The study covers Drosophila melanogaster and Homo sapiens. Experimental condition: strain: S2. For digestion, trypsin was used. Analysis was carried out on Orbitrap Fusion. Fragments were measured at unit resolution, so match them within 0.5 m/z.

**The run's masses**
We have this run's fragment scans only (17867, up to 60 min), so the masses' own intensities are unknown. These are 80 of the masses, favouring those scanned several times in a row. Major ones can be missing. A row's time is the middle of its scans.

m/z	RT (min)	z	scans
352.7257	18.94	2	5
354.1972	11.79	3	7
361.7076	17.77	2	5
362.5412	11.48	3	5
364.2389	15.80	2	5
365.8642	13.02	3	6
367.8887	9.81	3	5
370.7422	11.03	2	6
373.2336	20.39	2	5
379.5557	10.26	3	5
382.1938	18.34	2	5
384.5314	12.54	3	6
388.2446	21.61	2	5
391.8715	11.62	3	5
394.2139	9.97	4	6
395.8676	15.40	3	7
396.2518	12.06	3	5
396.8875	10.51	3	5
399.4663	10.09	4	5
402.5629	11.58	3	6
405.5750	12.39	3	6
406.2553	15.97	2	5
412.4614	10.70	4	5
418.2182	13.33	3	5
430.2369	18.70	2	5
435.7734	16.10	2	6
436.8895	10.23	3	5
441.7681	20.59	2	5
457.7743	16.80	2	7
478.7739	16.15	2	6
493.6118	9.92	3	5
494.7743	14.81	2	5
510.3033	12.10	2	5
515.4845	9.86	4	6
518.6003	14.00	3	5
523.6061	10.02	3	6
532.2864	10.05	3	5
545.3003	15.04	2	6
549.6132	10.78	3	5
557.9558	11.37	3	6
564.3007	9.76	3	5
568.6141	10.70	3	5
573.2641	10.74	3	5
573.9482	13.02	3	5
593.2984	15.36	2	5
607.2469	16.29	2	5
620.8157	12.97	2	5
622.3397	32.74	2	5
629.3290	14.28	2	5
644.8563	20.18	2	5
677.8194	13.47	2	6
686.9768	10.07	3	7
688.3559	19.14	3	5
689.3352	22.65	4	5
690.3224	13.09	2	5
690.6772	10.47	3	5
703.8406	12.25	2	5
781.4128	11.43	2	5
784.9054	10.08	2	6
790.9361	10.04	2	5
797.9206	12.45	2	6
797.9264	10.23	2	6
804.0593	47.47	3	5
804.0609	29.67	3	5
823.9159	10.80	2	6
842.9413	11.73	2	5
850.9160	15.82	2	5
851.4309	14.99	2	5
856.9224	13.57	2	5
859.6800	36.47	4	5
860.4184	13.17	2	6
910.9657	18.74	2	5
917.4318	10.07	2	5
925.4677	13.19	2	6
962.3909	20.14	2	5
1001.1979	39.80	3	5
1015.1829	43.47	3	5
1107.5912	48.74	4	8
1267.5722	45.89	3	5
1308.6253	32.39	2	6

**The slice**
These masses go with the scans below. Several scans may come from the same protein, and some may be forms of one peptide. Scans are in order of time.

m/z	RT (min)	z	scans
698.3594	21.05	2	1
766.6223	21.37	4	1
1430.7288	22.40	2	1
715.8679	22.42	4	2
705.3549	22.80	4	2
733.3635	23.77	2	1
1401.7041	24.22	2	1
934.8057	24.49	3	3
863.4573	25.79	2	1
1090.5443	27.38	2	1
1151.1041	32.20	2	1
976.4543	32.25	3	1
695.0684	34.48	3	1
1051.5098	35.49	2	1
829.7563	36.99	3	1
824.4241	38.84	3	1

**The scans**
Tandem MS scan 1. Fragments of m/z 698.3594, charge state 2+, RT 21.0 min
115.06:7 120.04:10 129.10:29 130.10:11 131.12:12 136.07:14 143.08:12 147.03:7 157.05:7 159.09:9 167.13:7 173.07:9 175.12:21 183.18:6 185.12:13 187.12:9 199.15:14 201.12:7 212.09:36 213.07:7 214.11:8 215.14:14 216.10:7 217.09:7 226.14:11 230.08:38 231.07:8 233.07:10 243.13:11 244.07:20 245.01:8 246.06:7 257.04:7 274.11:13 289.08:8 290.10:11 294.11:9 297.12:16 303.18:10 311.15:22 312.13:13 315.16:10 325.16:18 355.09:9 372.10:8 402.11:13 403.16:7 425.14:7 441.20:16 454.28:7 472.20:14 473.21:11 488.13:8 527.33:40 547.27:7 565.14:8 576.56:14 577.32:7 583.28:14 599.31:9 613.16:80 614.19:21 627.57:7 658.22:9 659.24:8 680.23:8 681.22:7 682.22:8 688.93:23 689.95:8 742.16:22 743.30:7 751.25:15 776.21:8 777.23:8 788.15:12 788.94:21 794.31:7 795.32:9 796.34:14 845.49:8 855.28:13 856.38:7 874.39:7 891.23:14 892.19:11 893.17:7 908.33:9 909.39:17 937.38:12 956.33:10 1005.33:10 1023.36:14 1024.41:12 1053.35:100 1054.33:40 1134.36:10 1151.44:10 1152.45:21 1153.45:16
Peak identities:
* 115.06 = a2
* 143.08 = b2
* 157.05 = y1-H2O
* 175.12 = y1
* 212.09 = b3-H2O
* 230.08 = b3
* 290.10 = y2
* 315.16 = a4
* 325.16 = b4-H2O
* 402.11 = y3-NH3
* 527.33 = y9 2+
* 613.16 = y5
* 614.19 = y5 13C
* 742.16 = y6
* 743.30 = y6 13C
* 855.28 = y7
* 856.38 = y7 13C
* 956.33 = y8
* 1053.35 = y9
* 1054.33 = y9 13C
Rank 1: AASLPTLEPPEDR (confidence 99%)
Source protein: Pre-mRNA-splicing factor RBM22 (Dmel\CG14641, Q95RB1)

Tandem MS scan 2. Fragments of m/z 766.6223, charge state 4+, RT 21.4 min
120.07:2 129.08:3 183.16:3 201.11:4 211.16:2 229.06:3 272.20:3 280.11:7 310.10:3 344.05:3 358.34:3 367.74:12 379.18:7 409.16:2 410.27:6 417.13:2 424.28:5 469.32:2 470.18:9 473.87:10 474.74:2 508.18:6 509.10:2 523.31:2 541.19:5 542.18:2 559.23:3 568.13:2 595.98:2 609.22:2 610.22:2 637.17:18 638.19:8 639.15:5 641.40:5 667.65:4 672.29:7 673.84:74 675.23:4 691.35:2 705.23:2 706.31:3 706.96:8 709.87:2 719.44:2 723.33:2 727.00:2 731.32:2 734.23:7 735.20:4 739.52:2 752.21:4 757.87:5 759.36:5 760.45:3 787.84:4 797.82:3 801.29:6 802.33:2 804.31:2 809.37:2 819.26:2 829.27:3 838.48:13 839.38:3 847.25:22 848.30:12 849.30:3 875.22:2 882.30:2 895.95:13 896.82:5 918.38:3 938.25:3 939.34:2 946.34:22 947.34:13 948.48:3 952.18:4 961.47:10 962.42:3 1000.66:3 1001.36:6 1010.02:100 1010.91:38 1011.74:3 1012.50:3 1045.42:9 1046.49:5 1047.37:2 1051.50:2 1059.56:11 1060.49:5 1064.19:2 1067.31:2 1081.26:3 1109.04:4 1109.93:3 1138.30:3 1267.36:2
Peak identities:
* 272.20 = y2
* 280.11 = b3
* 367.74 = b7 2+
* 379.18 = b4
* 470.18 = y4
* 473.87 = b9 2+
* 508.18 = b5
* 509.10 = b5 13C
* 541.19 = y5
* 542.18 = y5 13C
* 637.17 = b6
* 638.19 = b6 13C
* 672.29 = y6
* 673.84 = y18 3+
* 734.23 = b7
* 735.20 = b7 13C
* 787.84 = y14 2+
* 801.29 = y7
* 802.33 = y7 13C
* 838.48 = y15 2+
* 847.25 = b8
* 848.30 = b8 13C
* 895.95 = y16 2+ or y24 3+
* 946.34 = b9
* 947.34 = b9 13C
* 961.47 = y17 2+
* 1010.02 = y18 2+
* 1045.42 = b10
* 1046.49 = b10 13C
* 1059.56 = y19 2+
* 1109.04 = y20 2+
Rank 1: AAHVEEPIVVPMDTGHLEAEHEMAPTPR (confidence 99%)
Source protein: Protein male-specific lethal-3 (msl-3, P50536)

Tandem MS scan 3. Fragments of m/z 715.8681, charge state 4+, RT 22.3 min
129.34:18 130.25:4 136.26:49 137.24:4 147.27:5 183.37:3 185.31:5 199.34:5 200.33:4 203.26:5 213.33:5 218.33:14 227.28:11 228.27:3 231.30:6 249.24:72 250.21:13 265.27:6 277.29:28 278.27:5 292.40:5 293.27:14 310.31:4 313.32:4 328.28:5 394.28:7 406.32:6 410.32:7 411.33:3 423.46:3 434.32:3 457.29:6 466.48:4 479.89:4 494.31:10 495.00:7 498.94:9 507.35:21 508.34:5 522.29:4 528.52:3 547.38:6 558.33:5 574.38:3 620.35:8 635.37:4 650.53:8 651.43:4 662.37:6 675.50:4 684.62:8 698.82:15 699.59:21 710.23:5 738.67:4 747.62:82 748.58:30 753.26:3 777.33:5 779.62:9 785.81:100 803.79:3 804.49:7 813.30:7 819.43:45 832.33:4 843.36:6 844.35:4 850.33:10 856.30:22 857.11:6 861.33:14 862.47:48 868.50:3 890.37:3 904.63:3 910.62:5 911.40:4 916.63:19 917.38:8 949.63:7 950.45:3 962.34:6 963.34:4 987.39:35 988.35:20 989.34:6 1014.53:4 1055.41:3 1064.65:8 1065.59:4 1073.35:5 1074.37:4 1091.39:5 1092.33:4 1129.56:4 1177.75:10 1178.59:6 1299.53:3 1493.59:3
Peak identities:
* 129.34 = y1-H2O
* 136.26 = imm Y
* 147.27 = y1
* 218.33 = y2
* 249.24 = a2
* 277.29 = b2
* 406.32 = b3
* 434.32 = y4
* 494.31 = y9 2+
* 498.94 = y14 3+
* 507.35 = b4
* 508.34 = b4 13C
* 547.38 = y5
* 650.53 = y12 2+
* 662.37 = y6
* 684.62 = b11 2+
* 698.82 = y13 2+
* 747.62 = y14 2+
* 777.33 = y7
* 779.62 = y21-H2O 3+
* 785.81 = y21 3+
* 819.43 = y22 3+
* 856.30 = y23-H2O 3+
* 862.47 = y23 3+
* 916.63 = y24 3+
* 949.63 = y17 2+
* 987.39 = y9
* 988.35 = y9 13C
* 1064.65 = y19 2+
* 1177.75 = y21 2+
Rank 1: IYETPETEYKIPPPSKPLDDLSEAK (confidence 99%)
Source protein: Small ribosomal subunit protein uS3 (RpS3, Q06559)

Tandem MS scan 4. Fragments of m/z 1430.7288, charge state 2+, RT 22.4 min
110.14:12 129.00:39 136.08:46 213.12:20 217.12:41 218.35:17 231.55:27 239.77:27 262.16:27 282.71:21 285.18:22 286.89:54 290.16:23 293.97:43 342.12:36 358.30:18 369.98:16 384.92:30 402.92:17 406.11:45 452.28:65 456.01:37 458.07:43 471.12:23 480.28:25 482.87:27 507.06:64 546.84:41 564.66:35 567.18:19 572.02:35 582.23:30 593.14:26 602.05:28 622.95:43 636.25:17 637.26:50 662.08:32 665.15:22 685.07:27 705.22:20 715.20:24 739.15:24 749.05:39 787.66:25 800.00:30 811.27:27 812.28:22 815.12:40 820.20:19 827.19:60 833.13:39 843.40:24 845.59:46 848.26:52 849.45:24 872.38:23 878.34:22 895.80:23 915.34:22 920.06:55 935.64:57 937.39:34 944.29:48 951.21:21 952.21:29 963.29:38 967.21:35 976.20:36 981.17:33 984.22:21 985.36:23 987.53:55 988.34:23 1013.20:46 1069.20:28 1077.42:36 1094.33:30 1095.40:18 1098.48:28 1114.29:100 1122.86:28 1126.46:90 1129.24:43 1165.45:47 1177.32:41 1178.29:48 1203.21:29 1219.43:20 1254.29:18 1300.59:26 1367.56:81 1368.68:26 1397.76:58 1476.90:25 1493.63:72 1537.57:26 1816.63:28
The same neutral mass as scan 3, in a different charge state and at about the same time. The peaks in common include that scan's b3, b4, y6 and y9.
Peak identities:
* 129.00 = y1-H2O
* 136.08 = imm Y
* 406.11 = b3
* 507.06 = b4
* 662.08 = y6
* 705.22 = a6
* 715.20 = b6-H2O
* 872.38 = y8-H2O
* 963.29 = b8
* 987.53 = y9
* 988.34 = y9 13C
* 1098.48 = a9 or y10-NH3
* 1126.46 = b9
* 1129.24 = y20 2+
* 1254.29 = b10
* 1367.56 = b11
* 1368.68 = b11 13C
* 1493.63 = y14
Rank 1: IYETPETEYKIPPPSKPLDDLSEAK (confidence 90%)
Source protein: Small ribosomal subunit protein uS3 (RpS3, Q06559)

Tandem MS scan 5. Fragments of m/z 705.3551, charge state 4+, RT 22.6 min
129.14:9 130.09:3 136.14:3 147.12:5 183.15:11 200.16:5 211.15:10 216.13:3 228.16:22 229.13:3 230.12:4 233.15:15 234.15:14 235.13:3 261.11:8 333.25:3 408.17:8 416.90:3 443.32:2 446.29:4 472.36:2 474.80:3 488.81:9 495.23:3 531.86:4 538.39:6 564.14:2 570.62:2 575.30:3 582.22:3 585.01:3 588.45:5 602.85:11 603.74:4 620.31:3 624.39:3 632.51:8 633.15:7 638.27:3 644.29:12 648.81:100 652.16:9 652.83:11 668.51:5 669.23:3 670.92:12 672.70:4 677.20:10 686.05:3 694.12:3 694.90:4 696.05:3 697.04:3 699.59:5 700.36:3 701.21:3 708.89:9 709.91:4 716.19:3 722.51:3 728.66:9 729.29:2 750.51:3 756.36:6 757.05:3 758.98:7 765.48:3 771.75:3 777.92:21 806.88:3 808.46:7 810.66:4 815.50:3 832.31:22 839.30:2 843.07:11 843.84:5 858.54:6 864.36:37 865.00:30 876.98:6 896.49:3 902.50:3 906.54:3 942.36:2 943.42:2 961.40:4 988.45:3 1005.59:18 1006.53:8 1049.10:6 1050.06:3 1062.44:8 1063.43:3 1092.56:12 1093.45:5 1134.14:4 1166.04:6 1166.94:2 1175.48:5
Peak identities:
* 129.14 = y1-H2O
* 136.14 = imm Y
* 147.12 = y1
* 200.16 = a2
* 211.15 = b2-NH3
* 216.13 = y2-H2O
* 228.16 = b2
* 333.25 = y3
* 446.29 = y4
* 575.30 = y5
* 652.16 = b11 2+
* 670.92 = y17 3+
* 728.66 = y19 3+
* 758.98 = y13 2+
* 777.92 = y20 3+
* 808.46 = y14 2+
* 832.31 = y7 or y21 3+
* 864.36 = y22 3+
* 876.98 = y15 2+
* 961.40 = y8
* 1005.59 = y17 2+
* 1062.44 = y9
* 1063.43 = y9 13C
* 1092.56 = y19 2+
* 1166.04 = y20 2+
Rank 1: INPYM(ox)SSPC(cam)HVEVILTEKEELVSK (confidence 99%)
Source protein: Large ribosomal subunit protein uL22 (RpL17, Q9W3W8)

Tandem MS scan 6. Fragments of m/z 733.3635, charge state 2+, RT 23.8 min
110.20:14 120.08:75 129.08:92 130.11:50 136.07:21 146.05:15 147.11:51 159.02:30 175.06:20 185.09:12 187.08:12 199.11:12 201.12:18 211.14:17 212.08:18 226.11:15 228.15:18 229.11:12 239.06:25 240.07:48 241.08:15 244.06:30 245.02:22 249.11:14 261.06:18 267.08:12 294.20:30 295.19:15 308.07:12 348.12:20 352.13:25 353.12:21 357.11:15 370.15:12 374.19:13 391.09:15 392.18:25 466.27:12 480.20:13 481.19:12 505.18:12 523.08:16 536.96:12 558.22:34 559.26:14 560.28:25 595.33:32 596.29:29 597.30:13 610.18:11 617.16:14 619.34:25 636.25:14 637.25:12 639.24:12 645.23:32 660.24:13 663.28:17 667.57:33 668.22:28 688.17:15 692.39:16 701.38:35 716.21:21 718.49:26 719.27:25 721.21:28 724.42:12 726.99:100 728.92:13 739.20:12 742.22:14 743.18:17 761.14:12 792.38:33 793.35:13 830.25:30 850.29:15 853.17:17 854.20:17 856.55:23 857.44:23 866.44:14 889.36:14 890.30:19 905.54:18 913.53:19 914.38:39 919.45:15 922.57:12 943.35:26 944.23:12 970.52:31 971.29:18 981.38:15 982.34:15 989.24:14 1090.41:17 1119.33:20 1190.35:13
Peak identities:
* 120.08 = imm F
* 129.08 = y1-H2O
* 147.11 = y1
* 201.12 = a2
* 244.06 = y2-NH3
* 261.06 = y2
* 348.12 = y3 or a3
* 505.18 = b4-H2O
* 523.08 = b4
* 558.22 = y5
* 559.26 = y5 13C
* 636.25 = b5
* 645.23 = y6
* 667.57 = y12 2+
* 716.21 = y7
* 724.42 = precursor-H2O 2+
* 830.25 = y8
* 890.30 = b8-H2O
* 943.35 = y9
* 944.23 = y9 13C
* 1090.41 = y10
Rank 1: MPM(ox)FLNASPISNK (confidence 95%)
Source protein: Protein male-specific lethal-3 (msl-3, P50536)

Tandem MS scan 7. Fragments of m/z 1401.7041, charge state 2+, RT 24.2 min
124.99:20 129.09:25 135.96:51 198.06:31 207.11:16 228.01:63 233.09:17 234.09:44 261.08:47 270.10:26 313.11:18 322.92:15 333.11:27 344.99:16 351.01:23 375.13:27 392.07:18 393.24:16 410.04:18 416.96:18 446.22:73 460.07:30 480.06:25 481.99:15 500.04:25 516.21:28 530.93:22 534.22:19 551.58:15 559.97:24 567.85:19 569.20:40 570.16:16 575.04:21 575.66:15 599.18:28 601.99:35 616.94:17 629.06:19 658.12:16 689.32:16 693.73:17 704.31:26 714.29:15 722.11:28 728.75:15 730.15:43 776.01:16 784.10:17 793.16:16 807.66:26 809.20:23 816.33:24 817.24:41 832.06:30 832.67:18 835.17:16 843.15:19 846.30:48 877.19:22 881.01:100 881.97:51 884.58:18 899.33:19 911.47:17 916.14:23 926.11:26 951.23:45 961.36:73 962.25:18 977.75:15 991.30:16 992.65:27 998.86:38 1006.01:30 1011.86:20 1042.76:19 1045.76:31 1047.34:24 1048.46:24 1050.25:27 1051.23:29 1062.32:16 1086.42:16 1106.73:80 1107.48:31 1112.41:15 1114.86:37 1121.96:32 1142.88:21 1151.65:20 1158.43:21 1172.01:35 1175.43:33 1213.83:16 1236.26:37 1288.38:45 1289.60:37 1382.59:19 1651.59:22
Relative to scan 5, the neutral mass is about 16.00 Da lighter. The peaks in common include that scan's b2, y3, y4, y5, y8, y9, y15 2+ and y17 2+.
Peak identities:
* 135.96 = imm Y
* 228.01 = b2
* 234.09 = y2
* 333.11 = y3
* 446.22 = y4
* 460.07 = a4
* 575.04 = y5
* 689.32 = b6-NH3
* 704.31 = y6
* 793.16 = b7
* 877.19 = y15 2+
* 961.36 = y8
* 962.25 = y8 13C
* 1006.01 = y17 2+
* 1050.25 = b9
* 1062.32 = y9
* 1158.43 = y10-NH3 or y20 2+
* 1175.43 = y10
* 1288.38 = y11 or y22 2+
Rank 1: INPYMSSPC(cam)HVEVILTEKEELVSK (confidence 99%)
Source protein: Large ribosomal subunit protein uL22 (RpL17, Q9W3W8)

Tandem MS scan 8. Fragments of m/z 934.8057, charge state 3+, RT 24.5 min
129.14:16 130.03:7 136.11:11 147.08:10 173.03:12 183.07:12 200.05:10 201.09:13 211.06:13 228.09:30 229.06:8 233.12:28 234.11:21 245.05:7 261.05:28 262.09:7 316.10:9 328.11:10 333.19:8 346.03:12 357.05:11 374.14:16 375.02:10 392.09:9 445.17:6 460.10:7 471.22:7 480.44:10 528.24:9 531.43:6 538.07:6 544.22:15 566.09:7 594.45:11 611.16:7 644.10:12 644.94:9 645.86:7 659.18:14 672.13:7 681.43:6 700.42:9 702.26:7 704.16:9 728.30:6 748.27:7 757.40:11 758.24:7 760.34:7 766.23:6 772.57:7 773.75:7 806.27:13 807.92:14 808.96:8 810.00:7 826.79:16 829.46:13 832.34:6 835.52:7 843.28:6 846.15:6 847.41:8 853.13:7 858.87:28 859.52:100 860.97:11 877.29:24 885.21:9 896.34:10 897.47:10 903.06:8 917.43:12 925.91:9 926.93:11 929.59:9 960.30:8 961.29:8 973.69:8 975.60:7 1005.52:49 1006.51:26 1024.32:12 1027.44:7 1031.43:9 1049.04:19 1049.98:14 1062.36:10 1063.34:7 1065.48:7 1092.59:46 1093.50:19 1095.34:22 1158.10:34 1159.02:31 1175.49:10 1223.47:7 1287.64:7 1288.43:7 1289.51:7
Same neutral mass as scan 7, at another charge and at about the same time. Shared peaks include that scan's b2, y3, y6, y9, y10, y15 2+ and y17 2+.
Peak identities:
* 129.14 = y1-H2O
* 136.11 = imm Y
* 147.08 = y1
* 200.05 = a2
* 211.06 = b2-NH3
* 228.09 = b2
* 316.10 = y3-NH3
* 333.19 = y3
* 471.22 = b4-NH3
* 594.45 = b10 2+
* 644.10 = b11 2+
* 704.16 = y6
* 832.34 = y7
* 859.52 = y22 3+
* 877.29 = y15 2+
* 1005.52 = y17 2+
* 1049.04 = y18 2+
* 1062.36 = y9
* 1063.34 = y9 13C
* 1092.59 = y19 2+
* 1158.10 = y20 2+
* 1175.49 = y10
Rank 1: INPYMSSPC(cam)HVEVILTEKEELVSK (confidence 99%)
Source protein: Large ribosomal subunit protein uL22 (RpL17, Q9W3W8)

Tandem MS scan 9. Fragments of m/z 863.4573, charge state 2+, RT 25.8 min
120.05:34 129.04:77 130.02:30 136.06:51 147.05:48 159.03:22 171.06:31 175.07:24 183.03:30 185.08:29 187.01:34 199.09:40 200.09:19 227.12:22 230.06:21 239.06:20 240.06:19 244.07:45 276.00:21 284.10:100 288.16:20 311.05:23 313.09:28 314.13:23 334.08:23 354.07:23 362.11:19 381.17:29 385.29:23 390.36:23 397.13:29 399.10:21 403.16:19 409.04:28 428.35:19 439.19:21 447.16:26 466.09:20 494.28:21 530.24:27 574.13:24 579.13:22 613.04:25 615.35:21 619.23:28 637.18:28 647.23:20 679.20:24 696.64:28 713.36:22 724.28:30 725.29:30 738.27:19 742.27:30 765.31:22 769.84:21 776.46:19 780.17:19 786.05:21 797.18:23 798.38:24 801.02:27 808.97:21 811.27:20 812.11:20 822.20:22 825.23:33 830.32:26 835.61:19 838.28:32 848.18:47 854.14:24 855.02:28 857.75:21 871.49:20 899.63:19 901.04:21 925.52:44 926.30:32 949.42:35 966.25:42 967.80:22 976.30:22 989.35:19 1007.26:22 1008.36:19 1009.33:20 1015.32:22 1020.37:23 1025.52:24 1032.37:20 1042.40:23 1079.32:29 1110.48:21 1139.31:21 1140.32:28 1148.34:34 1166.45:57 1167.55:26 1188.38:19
Peak identities:
* 129.04 = y1-H2O
* 136.06 = imm Y
* 147.05 = y1
* 171.06 = b2
* 284.10 = b3
* 397.13 = b4
* 439.19 = y3
* 619.23 = y5-H2O or a6
* 637.18 = y5
* 647.23 = b6
* 724.28 = y6
* 838.28 = y7
* 966.25 = y8
* 1079.32 = y9
* 1166.45 = y10
* 1167.55 = y10 13C
Rank 1: GLIIYSLQNSPTEYK (confidence 99%)
Source protein: Protein Rae1 (Rae1, Q9W2E7)

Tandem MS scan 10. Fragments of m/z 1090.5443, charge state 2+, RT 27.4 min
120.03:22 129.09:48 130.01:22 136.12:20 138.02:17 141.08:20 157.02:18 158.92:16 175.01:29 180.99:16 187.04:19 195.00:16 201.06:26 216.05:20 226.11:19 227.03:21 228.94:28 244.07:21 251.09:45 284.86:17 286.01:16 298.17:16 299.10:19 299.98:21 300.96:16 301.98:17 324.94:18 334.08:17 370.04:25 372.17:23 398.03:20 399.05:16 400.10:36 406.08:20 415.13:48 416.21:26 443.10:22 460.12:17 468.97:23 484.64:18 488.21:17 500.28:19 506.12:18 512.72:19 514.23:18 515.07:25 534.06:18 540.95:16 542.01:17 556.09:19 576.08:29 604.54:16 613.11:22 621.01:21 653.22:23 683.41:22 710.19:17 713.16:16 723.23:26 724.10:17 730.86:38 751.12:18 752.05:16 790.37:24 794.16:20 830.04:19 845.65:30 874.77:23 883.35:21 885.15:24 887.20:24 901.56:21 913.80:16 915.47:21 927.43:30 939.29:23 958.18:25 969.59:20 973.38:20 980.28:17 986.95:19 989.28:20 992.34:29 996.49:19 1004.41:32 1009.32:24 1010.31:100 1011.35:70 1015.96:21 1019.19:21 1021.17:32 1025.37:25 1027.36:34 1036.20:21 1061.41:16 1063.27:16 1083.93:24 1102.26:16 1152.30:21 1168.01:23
Peak identities:
* 129.09 = y1-H2O
* 158.92 = imm W
* 299.98 = b2
* 400.10 = y4
* 415.13 = b3
* 515.07 = y5
* 723.23 = y7
* 794.16 = y8
* 1010.31 = b9-H2O
* 1011.35 = b9-H2O 13C
* 1021.17 = y10
* 1152.30 = y11
Rank 1: LWDLASDQVMQVAAHDGPVK (confidence 90%)
Source protein: Protein Rae1 (Rae1, Q9W2E7)

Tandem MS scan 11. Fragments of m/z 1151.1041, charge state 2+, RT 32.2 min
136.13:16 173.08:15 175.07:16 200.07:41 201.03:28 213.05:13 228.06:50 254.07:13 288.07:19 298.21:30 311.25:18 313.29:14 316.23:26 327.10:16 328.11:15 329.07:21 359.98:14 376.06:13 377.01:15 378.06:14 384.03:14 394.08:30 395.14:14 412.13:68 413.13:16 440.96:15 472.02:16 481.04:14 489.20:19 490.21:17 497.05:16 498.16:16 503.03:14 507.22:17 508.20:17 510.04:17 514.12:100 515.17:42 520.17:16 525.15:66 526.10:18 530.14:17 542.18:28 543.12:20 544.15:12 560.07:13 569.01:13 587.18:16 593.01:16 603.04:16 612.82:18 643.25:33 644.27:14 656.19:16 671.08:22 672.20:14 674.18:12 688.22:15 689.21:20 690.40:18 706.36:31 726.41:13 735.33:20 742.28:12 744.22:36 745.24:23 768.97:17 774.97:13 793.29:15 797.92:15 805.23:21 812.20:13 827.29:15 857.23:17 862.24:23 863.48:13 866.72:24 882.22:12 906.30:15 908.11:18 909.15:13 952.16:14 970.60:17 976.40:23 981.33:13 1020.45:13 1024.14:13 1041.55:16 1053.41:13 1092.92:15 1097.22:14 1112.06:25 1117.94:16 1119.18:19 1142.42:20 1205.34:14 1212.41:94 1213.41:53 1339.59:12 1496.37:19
Peak identities:
* 175.07 = y1
* 200.07 = a2
* 228.06 = b2
* 288.07 = y2
* 329.07 = b3
* 412.13 = b4-H2O
* 514.12 = y4
* 515.17 = y4 13C
* 525.15 = b5-H2O
* 543.12 = b5
* 643.25 = y5
* 644.27 = y5 13C
* 688.22 = b6-H2O
* 689.21 = b6-NH3
* 706.36 = b6
* 744.22 = y6
* 745.24 = y6 13C
* 805.23 = b7
* 857.23 = y7
* 862.24 = b8
* 976.40 = b9
* 1212.41 = y10
* 1213.41 = y10 13C
Rank 1: NITTLYVGNLPEEITEPELR (confidence 99%)
Source protein: Pre-mRNA-splicing factor RBM22 (Dmel\CG14641, Q95RB1)

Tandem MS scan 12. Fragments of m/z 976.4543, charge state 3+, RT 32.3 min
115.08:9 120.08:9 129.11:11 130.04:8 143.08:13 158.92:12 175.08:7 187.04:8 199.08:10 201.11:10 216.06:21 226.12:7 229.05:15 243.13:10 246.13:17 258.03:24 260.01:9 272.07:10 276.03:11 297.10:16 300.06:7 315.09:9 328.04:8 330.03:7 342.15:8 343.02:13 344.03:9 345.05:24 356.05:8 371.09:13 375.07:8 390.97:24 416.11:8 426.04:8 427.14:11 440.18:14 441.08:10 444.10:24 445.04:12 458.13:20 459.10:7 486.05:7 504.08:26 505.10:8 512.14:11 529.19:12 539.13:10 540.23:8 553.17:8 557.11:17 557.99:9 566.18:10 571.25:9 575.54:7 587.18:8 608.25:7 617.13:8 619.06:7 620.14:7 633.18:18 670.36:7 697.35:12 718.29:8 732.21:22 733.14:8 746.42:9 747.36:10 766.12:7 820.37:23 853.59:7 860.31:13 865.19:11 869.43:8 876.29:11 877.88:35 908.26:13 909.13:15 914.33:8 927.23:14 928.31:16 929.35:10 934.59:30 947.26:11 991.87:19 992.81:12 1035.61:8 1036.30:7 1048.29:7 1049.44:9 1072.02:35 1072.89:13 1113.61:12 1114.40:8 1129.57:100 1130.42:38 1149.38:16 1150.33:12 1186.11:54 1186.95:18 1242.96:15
Peak identities:
* 120.08 = imm F
* 158.92 = a2
* 175.08 = y1
* 187.04 = b2
* 229.05 = y2-NH3
* 246.13 = y2
* 315.09 = b3
* 375.07 = y3
* 416.11 = a4
* 426.04 = b4-H2O
* 444.10 = b4
* 486.05 = y4-H2O
* 504.08 = y4
* 505.10 = y4 13C
* 529.19 = a5
* 539.13 = b5-H2O
* 557.11 = b5
* 587.18 = b10 2+
* 633.18 = y5
* 670.36 = b6
* 697.35 = y12 2+
* 718.29 = b12 2+
* 732.21 = y6
* 733.14 = y6 13C
* 820.37 = y14 2+
* 860.31 = y7
* 877.88 = y15 2+
* 914.33 = y23 3+
* 928.31 = b8-NH3
* 934.59 = y16 2+
* 947.26 = y8
* 991.87 = y17 2+
* 1048.29 = y9
* 1072.02 = y18 2+
* 1129.57 = y19 2+
* 1149.38 = y10
* 1150.33 = y10 13C
* 1186.11 = y20 2+
* 1242.96 = y21 2+
Rank 1: VSQELIDC(cam)DIDFVEDTTSKVEEEAR (confidence 99%)
Source protein: IP13321p (Dmel\CG15784, Q9W4C1)

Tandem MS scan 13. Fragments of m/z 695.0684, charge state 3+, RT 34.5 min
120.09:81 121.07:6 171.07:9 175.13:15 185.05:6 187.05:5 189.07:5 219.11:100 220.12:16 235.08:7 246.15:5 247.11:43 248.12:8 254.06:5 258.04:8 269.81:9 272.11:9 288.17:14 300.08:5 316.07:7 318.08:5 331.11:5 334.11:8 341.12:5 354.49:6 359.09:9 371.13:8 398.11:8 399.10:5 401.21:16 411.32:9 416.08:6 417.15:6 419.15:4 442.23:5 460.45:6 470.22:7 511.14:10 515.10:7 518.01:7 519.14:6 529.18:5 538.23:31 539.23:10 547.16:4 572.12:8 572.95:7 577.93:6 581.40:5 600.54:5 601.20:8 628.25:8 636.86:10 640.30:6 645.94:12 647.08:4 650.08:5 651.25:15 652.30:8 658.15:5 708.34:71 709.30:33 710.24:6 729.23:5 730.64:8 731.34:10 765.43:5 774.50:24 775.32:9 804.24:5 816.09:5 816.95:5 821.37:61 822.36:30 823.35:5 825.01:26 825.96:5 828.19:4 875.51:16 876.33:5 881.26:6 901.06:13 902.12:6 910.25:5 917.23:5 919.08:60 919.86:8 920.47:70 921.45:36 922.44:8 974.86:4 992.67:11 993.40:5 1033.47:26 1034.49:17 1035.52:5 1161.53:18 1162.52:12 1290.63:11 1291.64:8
Peak identities:
* 120.09 = imm F
* 175.13 = y1
* 219.11 = a2
* 247.11 = b2
* 269.81 = y4 2+
* 288.17 = y2
* 316.07 = b3-H2O
* 334.11 = b3
* 401.21 = y3
* 411.32 = y7 2+
* 417.15 = b4-H2O
* 538.23 = y4
* 539.23 = y4 13C
* 581.40 = y10 2+
* 636.86 = y11-H2O 2+
* 645.94 = y11 2+
* 651.25 = y5
* 652.30 = y5 13C
* 708.34 = y6
* 709.30 = y6 13C
* 731.34 = y13 2+
* 774.50 = y14 2+
* 821.37 = y7
* 822.36 = y7 13C
* 825.01 = y15 2+
* 875.51 = y16 2+
* 919.08 = y17 2+
* 920.47 = y8
* 921.45 = y8 13C
* 992.67 = y18 2+
* 1033.47 = y9
* 1034.49 = y9 13C
* 1161.53 = y10
* 1162.52 = y10 13C
* 1290.63 = y11
* 1291.64 = y11 13C
Rank 1: VFSTTSGIEQIVLGLHIIR (confidence 99%)
Source protein: U6 snRNA-associated Sm-like protein LSm8 (l(3)neo7, Q9W087)

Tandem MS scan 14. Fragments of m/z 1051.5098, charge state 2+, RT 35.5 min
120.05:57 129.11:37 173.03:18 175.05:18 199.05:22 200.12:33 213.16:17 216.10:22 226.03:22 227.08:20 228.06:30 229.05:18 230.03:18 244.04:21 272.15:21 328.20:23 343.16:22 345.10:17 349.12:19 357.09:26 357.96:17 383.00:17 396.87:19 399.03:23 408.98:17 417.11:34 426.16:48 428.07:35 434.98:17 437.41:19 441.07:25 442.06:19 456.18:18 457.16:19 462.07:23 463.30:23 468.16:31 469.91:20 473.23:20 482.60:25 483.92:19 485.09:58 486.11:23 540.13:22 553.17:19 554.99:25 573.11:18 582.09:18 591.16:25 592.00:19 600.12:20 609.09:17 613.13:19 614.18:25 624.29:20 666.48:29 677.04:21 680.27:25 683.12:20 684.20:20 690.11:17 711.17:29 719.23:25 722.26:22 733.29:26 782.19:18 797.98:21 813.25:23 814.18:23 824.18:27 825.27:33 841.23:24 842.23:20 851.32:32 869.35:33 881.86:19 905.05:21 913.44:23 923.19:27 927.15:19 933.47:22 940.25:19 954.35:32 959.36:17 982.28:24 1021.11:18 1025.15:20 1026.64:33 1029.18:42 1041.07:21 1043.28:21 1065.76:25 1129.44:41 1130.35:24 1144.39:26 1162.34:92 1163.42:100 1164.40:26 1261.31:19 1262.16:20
Peak identities:
* 129.11 = y1-H2O
* 200.12 = a2
* 228.06 = b2
* 349.12 = y3
* 357.09 = b3
* 457.16 = a5
* 462.07 = y4
* 468.16 = b5-NH3
* 485.09 = b5
* 486.11 = b5 13C
* 582.09 = b6-H2O
* 591.16 = y5
* 600.12 = b6
* 711.17 = b7-NH3
* 722.26 = y6
* 813.25 = a8
* 824.18 = b8-NH3
* 841.23 = b8
* 940.25 = b9
* 1162.34 = y10
Rank 1: NLEGADQLVPDDLMELAMK (confidence 99%)
Source protein: ATP-dependent RNA helicase DDX42 (DmRH27, Q9VTC1)

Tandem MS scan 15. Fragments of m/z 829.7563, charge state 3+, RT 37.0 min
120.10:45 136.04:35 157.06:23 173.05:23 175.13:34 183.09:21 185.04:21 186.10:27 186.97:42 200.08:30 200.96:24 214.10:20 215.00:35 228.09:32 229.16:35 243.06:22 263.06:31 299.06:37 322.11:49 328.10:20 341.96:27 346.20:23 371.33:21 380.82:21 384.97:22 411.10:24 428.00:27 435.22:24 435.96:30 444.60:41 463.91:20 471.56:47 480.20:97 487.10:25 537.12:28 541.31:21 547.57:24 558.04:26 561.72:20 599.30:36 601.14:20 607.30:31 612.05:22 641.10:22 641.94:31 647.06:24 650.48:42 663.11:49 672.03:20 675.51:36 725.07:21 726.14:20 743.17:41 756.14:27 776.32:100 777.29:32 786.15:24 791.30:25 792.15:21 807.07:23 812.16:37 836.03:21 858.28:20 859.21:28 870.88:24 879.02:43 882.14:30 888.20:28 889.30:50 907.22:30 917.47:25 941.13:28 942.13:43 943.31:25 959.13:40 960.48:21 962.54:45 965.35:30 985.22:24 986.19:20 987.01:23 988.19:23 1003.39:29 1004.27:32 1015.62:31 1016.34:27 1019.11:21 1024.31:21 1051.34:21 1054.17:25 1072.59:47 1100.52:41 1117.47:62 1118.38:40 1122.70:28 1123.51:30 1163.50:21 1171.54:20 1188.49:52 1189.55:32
Peak identities:
* 120.10 = imm F
* 157.06 = y1-H2O
* 175.13 = y1
* 186.10 = b2
* 215.00 = a3
* 243.06 = b3
* 322.11 = y2
* 411.10 = b5-NH3
* 428.00 = b5
* 435.22 = y3
* 558.04 = b6-NH3
* 650.48 = b13 2+
* 663.11 = y5
* 672.03 = b7-NH3
* 743.17 = b15 2+ or b8-NH3
* 776.32 = y6
* 777.29 = y6 13C
* 888.20 = b9
* 889.30 = y7
* 959.13 = b10
* 1003.39 = y8
* 1117.47 = y9
* 1118.38 = y9 13C
* 1123.51 = y20 2+
* 1188.49 = y10
* 1189.55 = y10 13C
Rank 1: QGGGQM(ox)NAQAINLANNLLNNLFR (confidence 99%)
Source protein: Zinc finger protein on ecdysone puffs (Pep, P41073)

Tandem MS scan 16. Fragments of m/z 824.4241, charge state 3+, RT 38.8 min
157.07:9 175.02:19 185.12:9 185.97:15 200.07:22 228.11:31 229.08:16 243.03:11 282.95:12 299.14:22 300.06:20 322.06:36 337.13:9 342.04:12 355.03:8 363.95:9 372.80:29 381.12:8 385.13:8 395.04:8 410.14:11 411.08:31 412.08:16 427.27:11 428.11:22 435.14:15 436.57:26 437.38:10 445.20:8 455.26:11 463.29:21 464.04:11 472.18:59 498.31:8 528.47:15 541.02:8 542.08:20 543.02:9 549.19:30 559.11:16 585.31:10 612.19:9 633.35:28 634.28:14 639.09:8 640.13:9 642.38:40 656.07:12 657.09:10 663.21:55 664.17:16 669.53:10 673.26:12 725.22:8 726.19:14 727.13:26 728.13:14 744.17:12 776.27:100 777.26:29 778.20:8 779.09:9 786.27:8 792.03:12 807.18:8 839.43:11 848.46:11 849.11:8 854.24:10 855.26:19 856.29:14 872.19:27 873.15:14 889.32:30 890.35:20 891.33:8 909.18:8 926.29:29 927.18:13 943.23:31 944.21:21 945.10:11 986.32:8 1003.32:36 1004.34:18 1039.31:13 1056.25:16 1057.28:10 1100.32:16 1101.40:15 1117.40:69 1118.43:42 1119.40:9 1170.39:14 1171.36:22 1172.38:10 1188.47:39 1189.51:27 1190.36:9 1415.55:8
Compared with scan 15, the neutral mass is about 16.00 Da lighter. The peaks in common include scan 15's y2, y3, y5, y6, y7, y8, y9 and y10. Shifted by that mass, divided by the ion's charge: scan 15's b9 to 872.19, b10 to 943.23, b13 2+ to 642.38.
Peak identities:
* 175.02 = y1
* 185.97 = b2
* 243.03 = b3
* 282.95 = b4-NH3
* 322.06 = y2
* 411.08 = b5-NH3
* 428.11 = b5
* 435.14 = y3
* 445.20 = y7 2+
* 472.18 = b10 2+
* 541.02 = b6-H2O
* 542.08 = b6-NH3
* 543.02 = b6-NH3 13C
* 549.19 = y4
* 559.11 = b6
* 642.38 = b13 2+
* 656.07 = b7-NH3
* 663.21 = y5
* 664.17 = y5 13C
* 673.26 = b7
* 727.13 = b8-NH3
* 728.13 = b8-NH3 13C
* 744.17 = b8
* 776.27 = y6
* 777.26 = y6 13C
* 839.43 = b17-H2O 2+
* 848.46 = b17 2+
* 854.24 = b9-H2O
* 872.19 = b9
* 873.15 = b9 13C
* 889.32 = y7
* 890.35 = y7 13C
* 943.23 = b10
* 944.21 = b10 13C
* 1003.32 = y8
* 1004.34 = y8 13C
* 1056.25 = b11
* 1057.28 = b11 13C
* 1117.40 = y9
* 1118.43 = y9 13C
* 1170.39 = b12
* 1188.47 = y10
* 1189.51 = y10 13C
* 1415.55 = y12
Rank 1: QGGGQMNAQAINLANNLLNNLFR (confidence 99%)
Source protein: Zinc finger protein on ecdysone puffs (Pep, P41073)

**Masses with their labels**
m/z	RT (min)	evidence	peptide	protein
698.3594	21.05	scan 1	AASLPTLEPPEDR	Pre-mRNA-splicing factor RBM22 (Q95RB1)
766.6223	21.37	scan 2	AAHVEEPIVVPMDTGHLEAEHEMAPTPR	msl-3
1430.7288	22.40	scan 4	IYETPETEYKIPPPSKPLDDLSEAK	RpS3
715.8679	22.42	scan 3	IYETPETEYKIPPPSKPLDDLSEAK	RpS3
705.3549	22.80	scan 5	INPYM(ox)SSPC(cam)HVEVILTEKEELVSK	RpL17
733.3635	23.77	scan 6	MPM(ox)FLNASPISNK	msl-3
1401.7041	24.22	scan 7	INPYMSSPC(cam)HVEVILTEKEELVSK	RpL17
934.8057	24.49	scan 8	INPYMSSPC(cam)HVEVILTEKEELVSK	RpL17
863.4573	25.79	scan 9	GLIIYSLQNSPTEYK	Rae1
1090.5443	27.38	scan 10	LWDLASDQVMQVAAHDGPVK	Rae1
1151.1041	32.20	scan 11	NITTLYVGNLPEEITEPELR	Pre-mRNA-splicing factor RBM22 (Q95RB1)
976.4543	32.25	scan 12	VSQELIDC(cam)DIDFVEDTTSKVEEEAR	IP13321p (Q9W4C1)
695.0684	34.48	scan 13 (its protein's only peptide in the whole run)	VFSTTSGIEQIVLGLHIIR	l(3)neo7 (rests on one peptide)
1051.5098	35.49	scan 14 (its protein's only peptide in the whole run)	NLEGADQLVPDDLMELAMK	DmRH27 (rests on one peptide)
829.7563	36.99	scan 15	QGGGQM(ox)NAQAINLANNLLNNLFR	Pep
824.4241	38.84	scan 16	QGGGQMNAQAINLANNLLNNLFR	Pep

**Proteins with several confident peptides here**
- Scans 1 and 11: 2 peptides of Pre-mRNA-splicing factor RBM22 (Dmel\CG14641, Q95RB1). These scans cover residues 217-249 of its 418 residues.
- Scans 2 and 6: 2 peptides of Protein male-specific lethal-3 (msl-3, P50536). These scans cover residues 117-144 and 448-460 of its 512 residues.
- Scans 9 and 10: 2 peptides of Protein Rae1 (Rae1, Q9W2E7). These scans cover residues 94-113 and 173-187 of its 346 residues.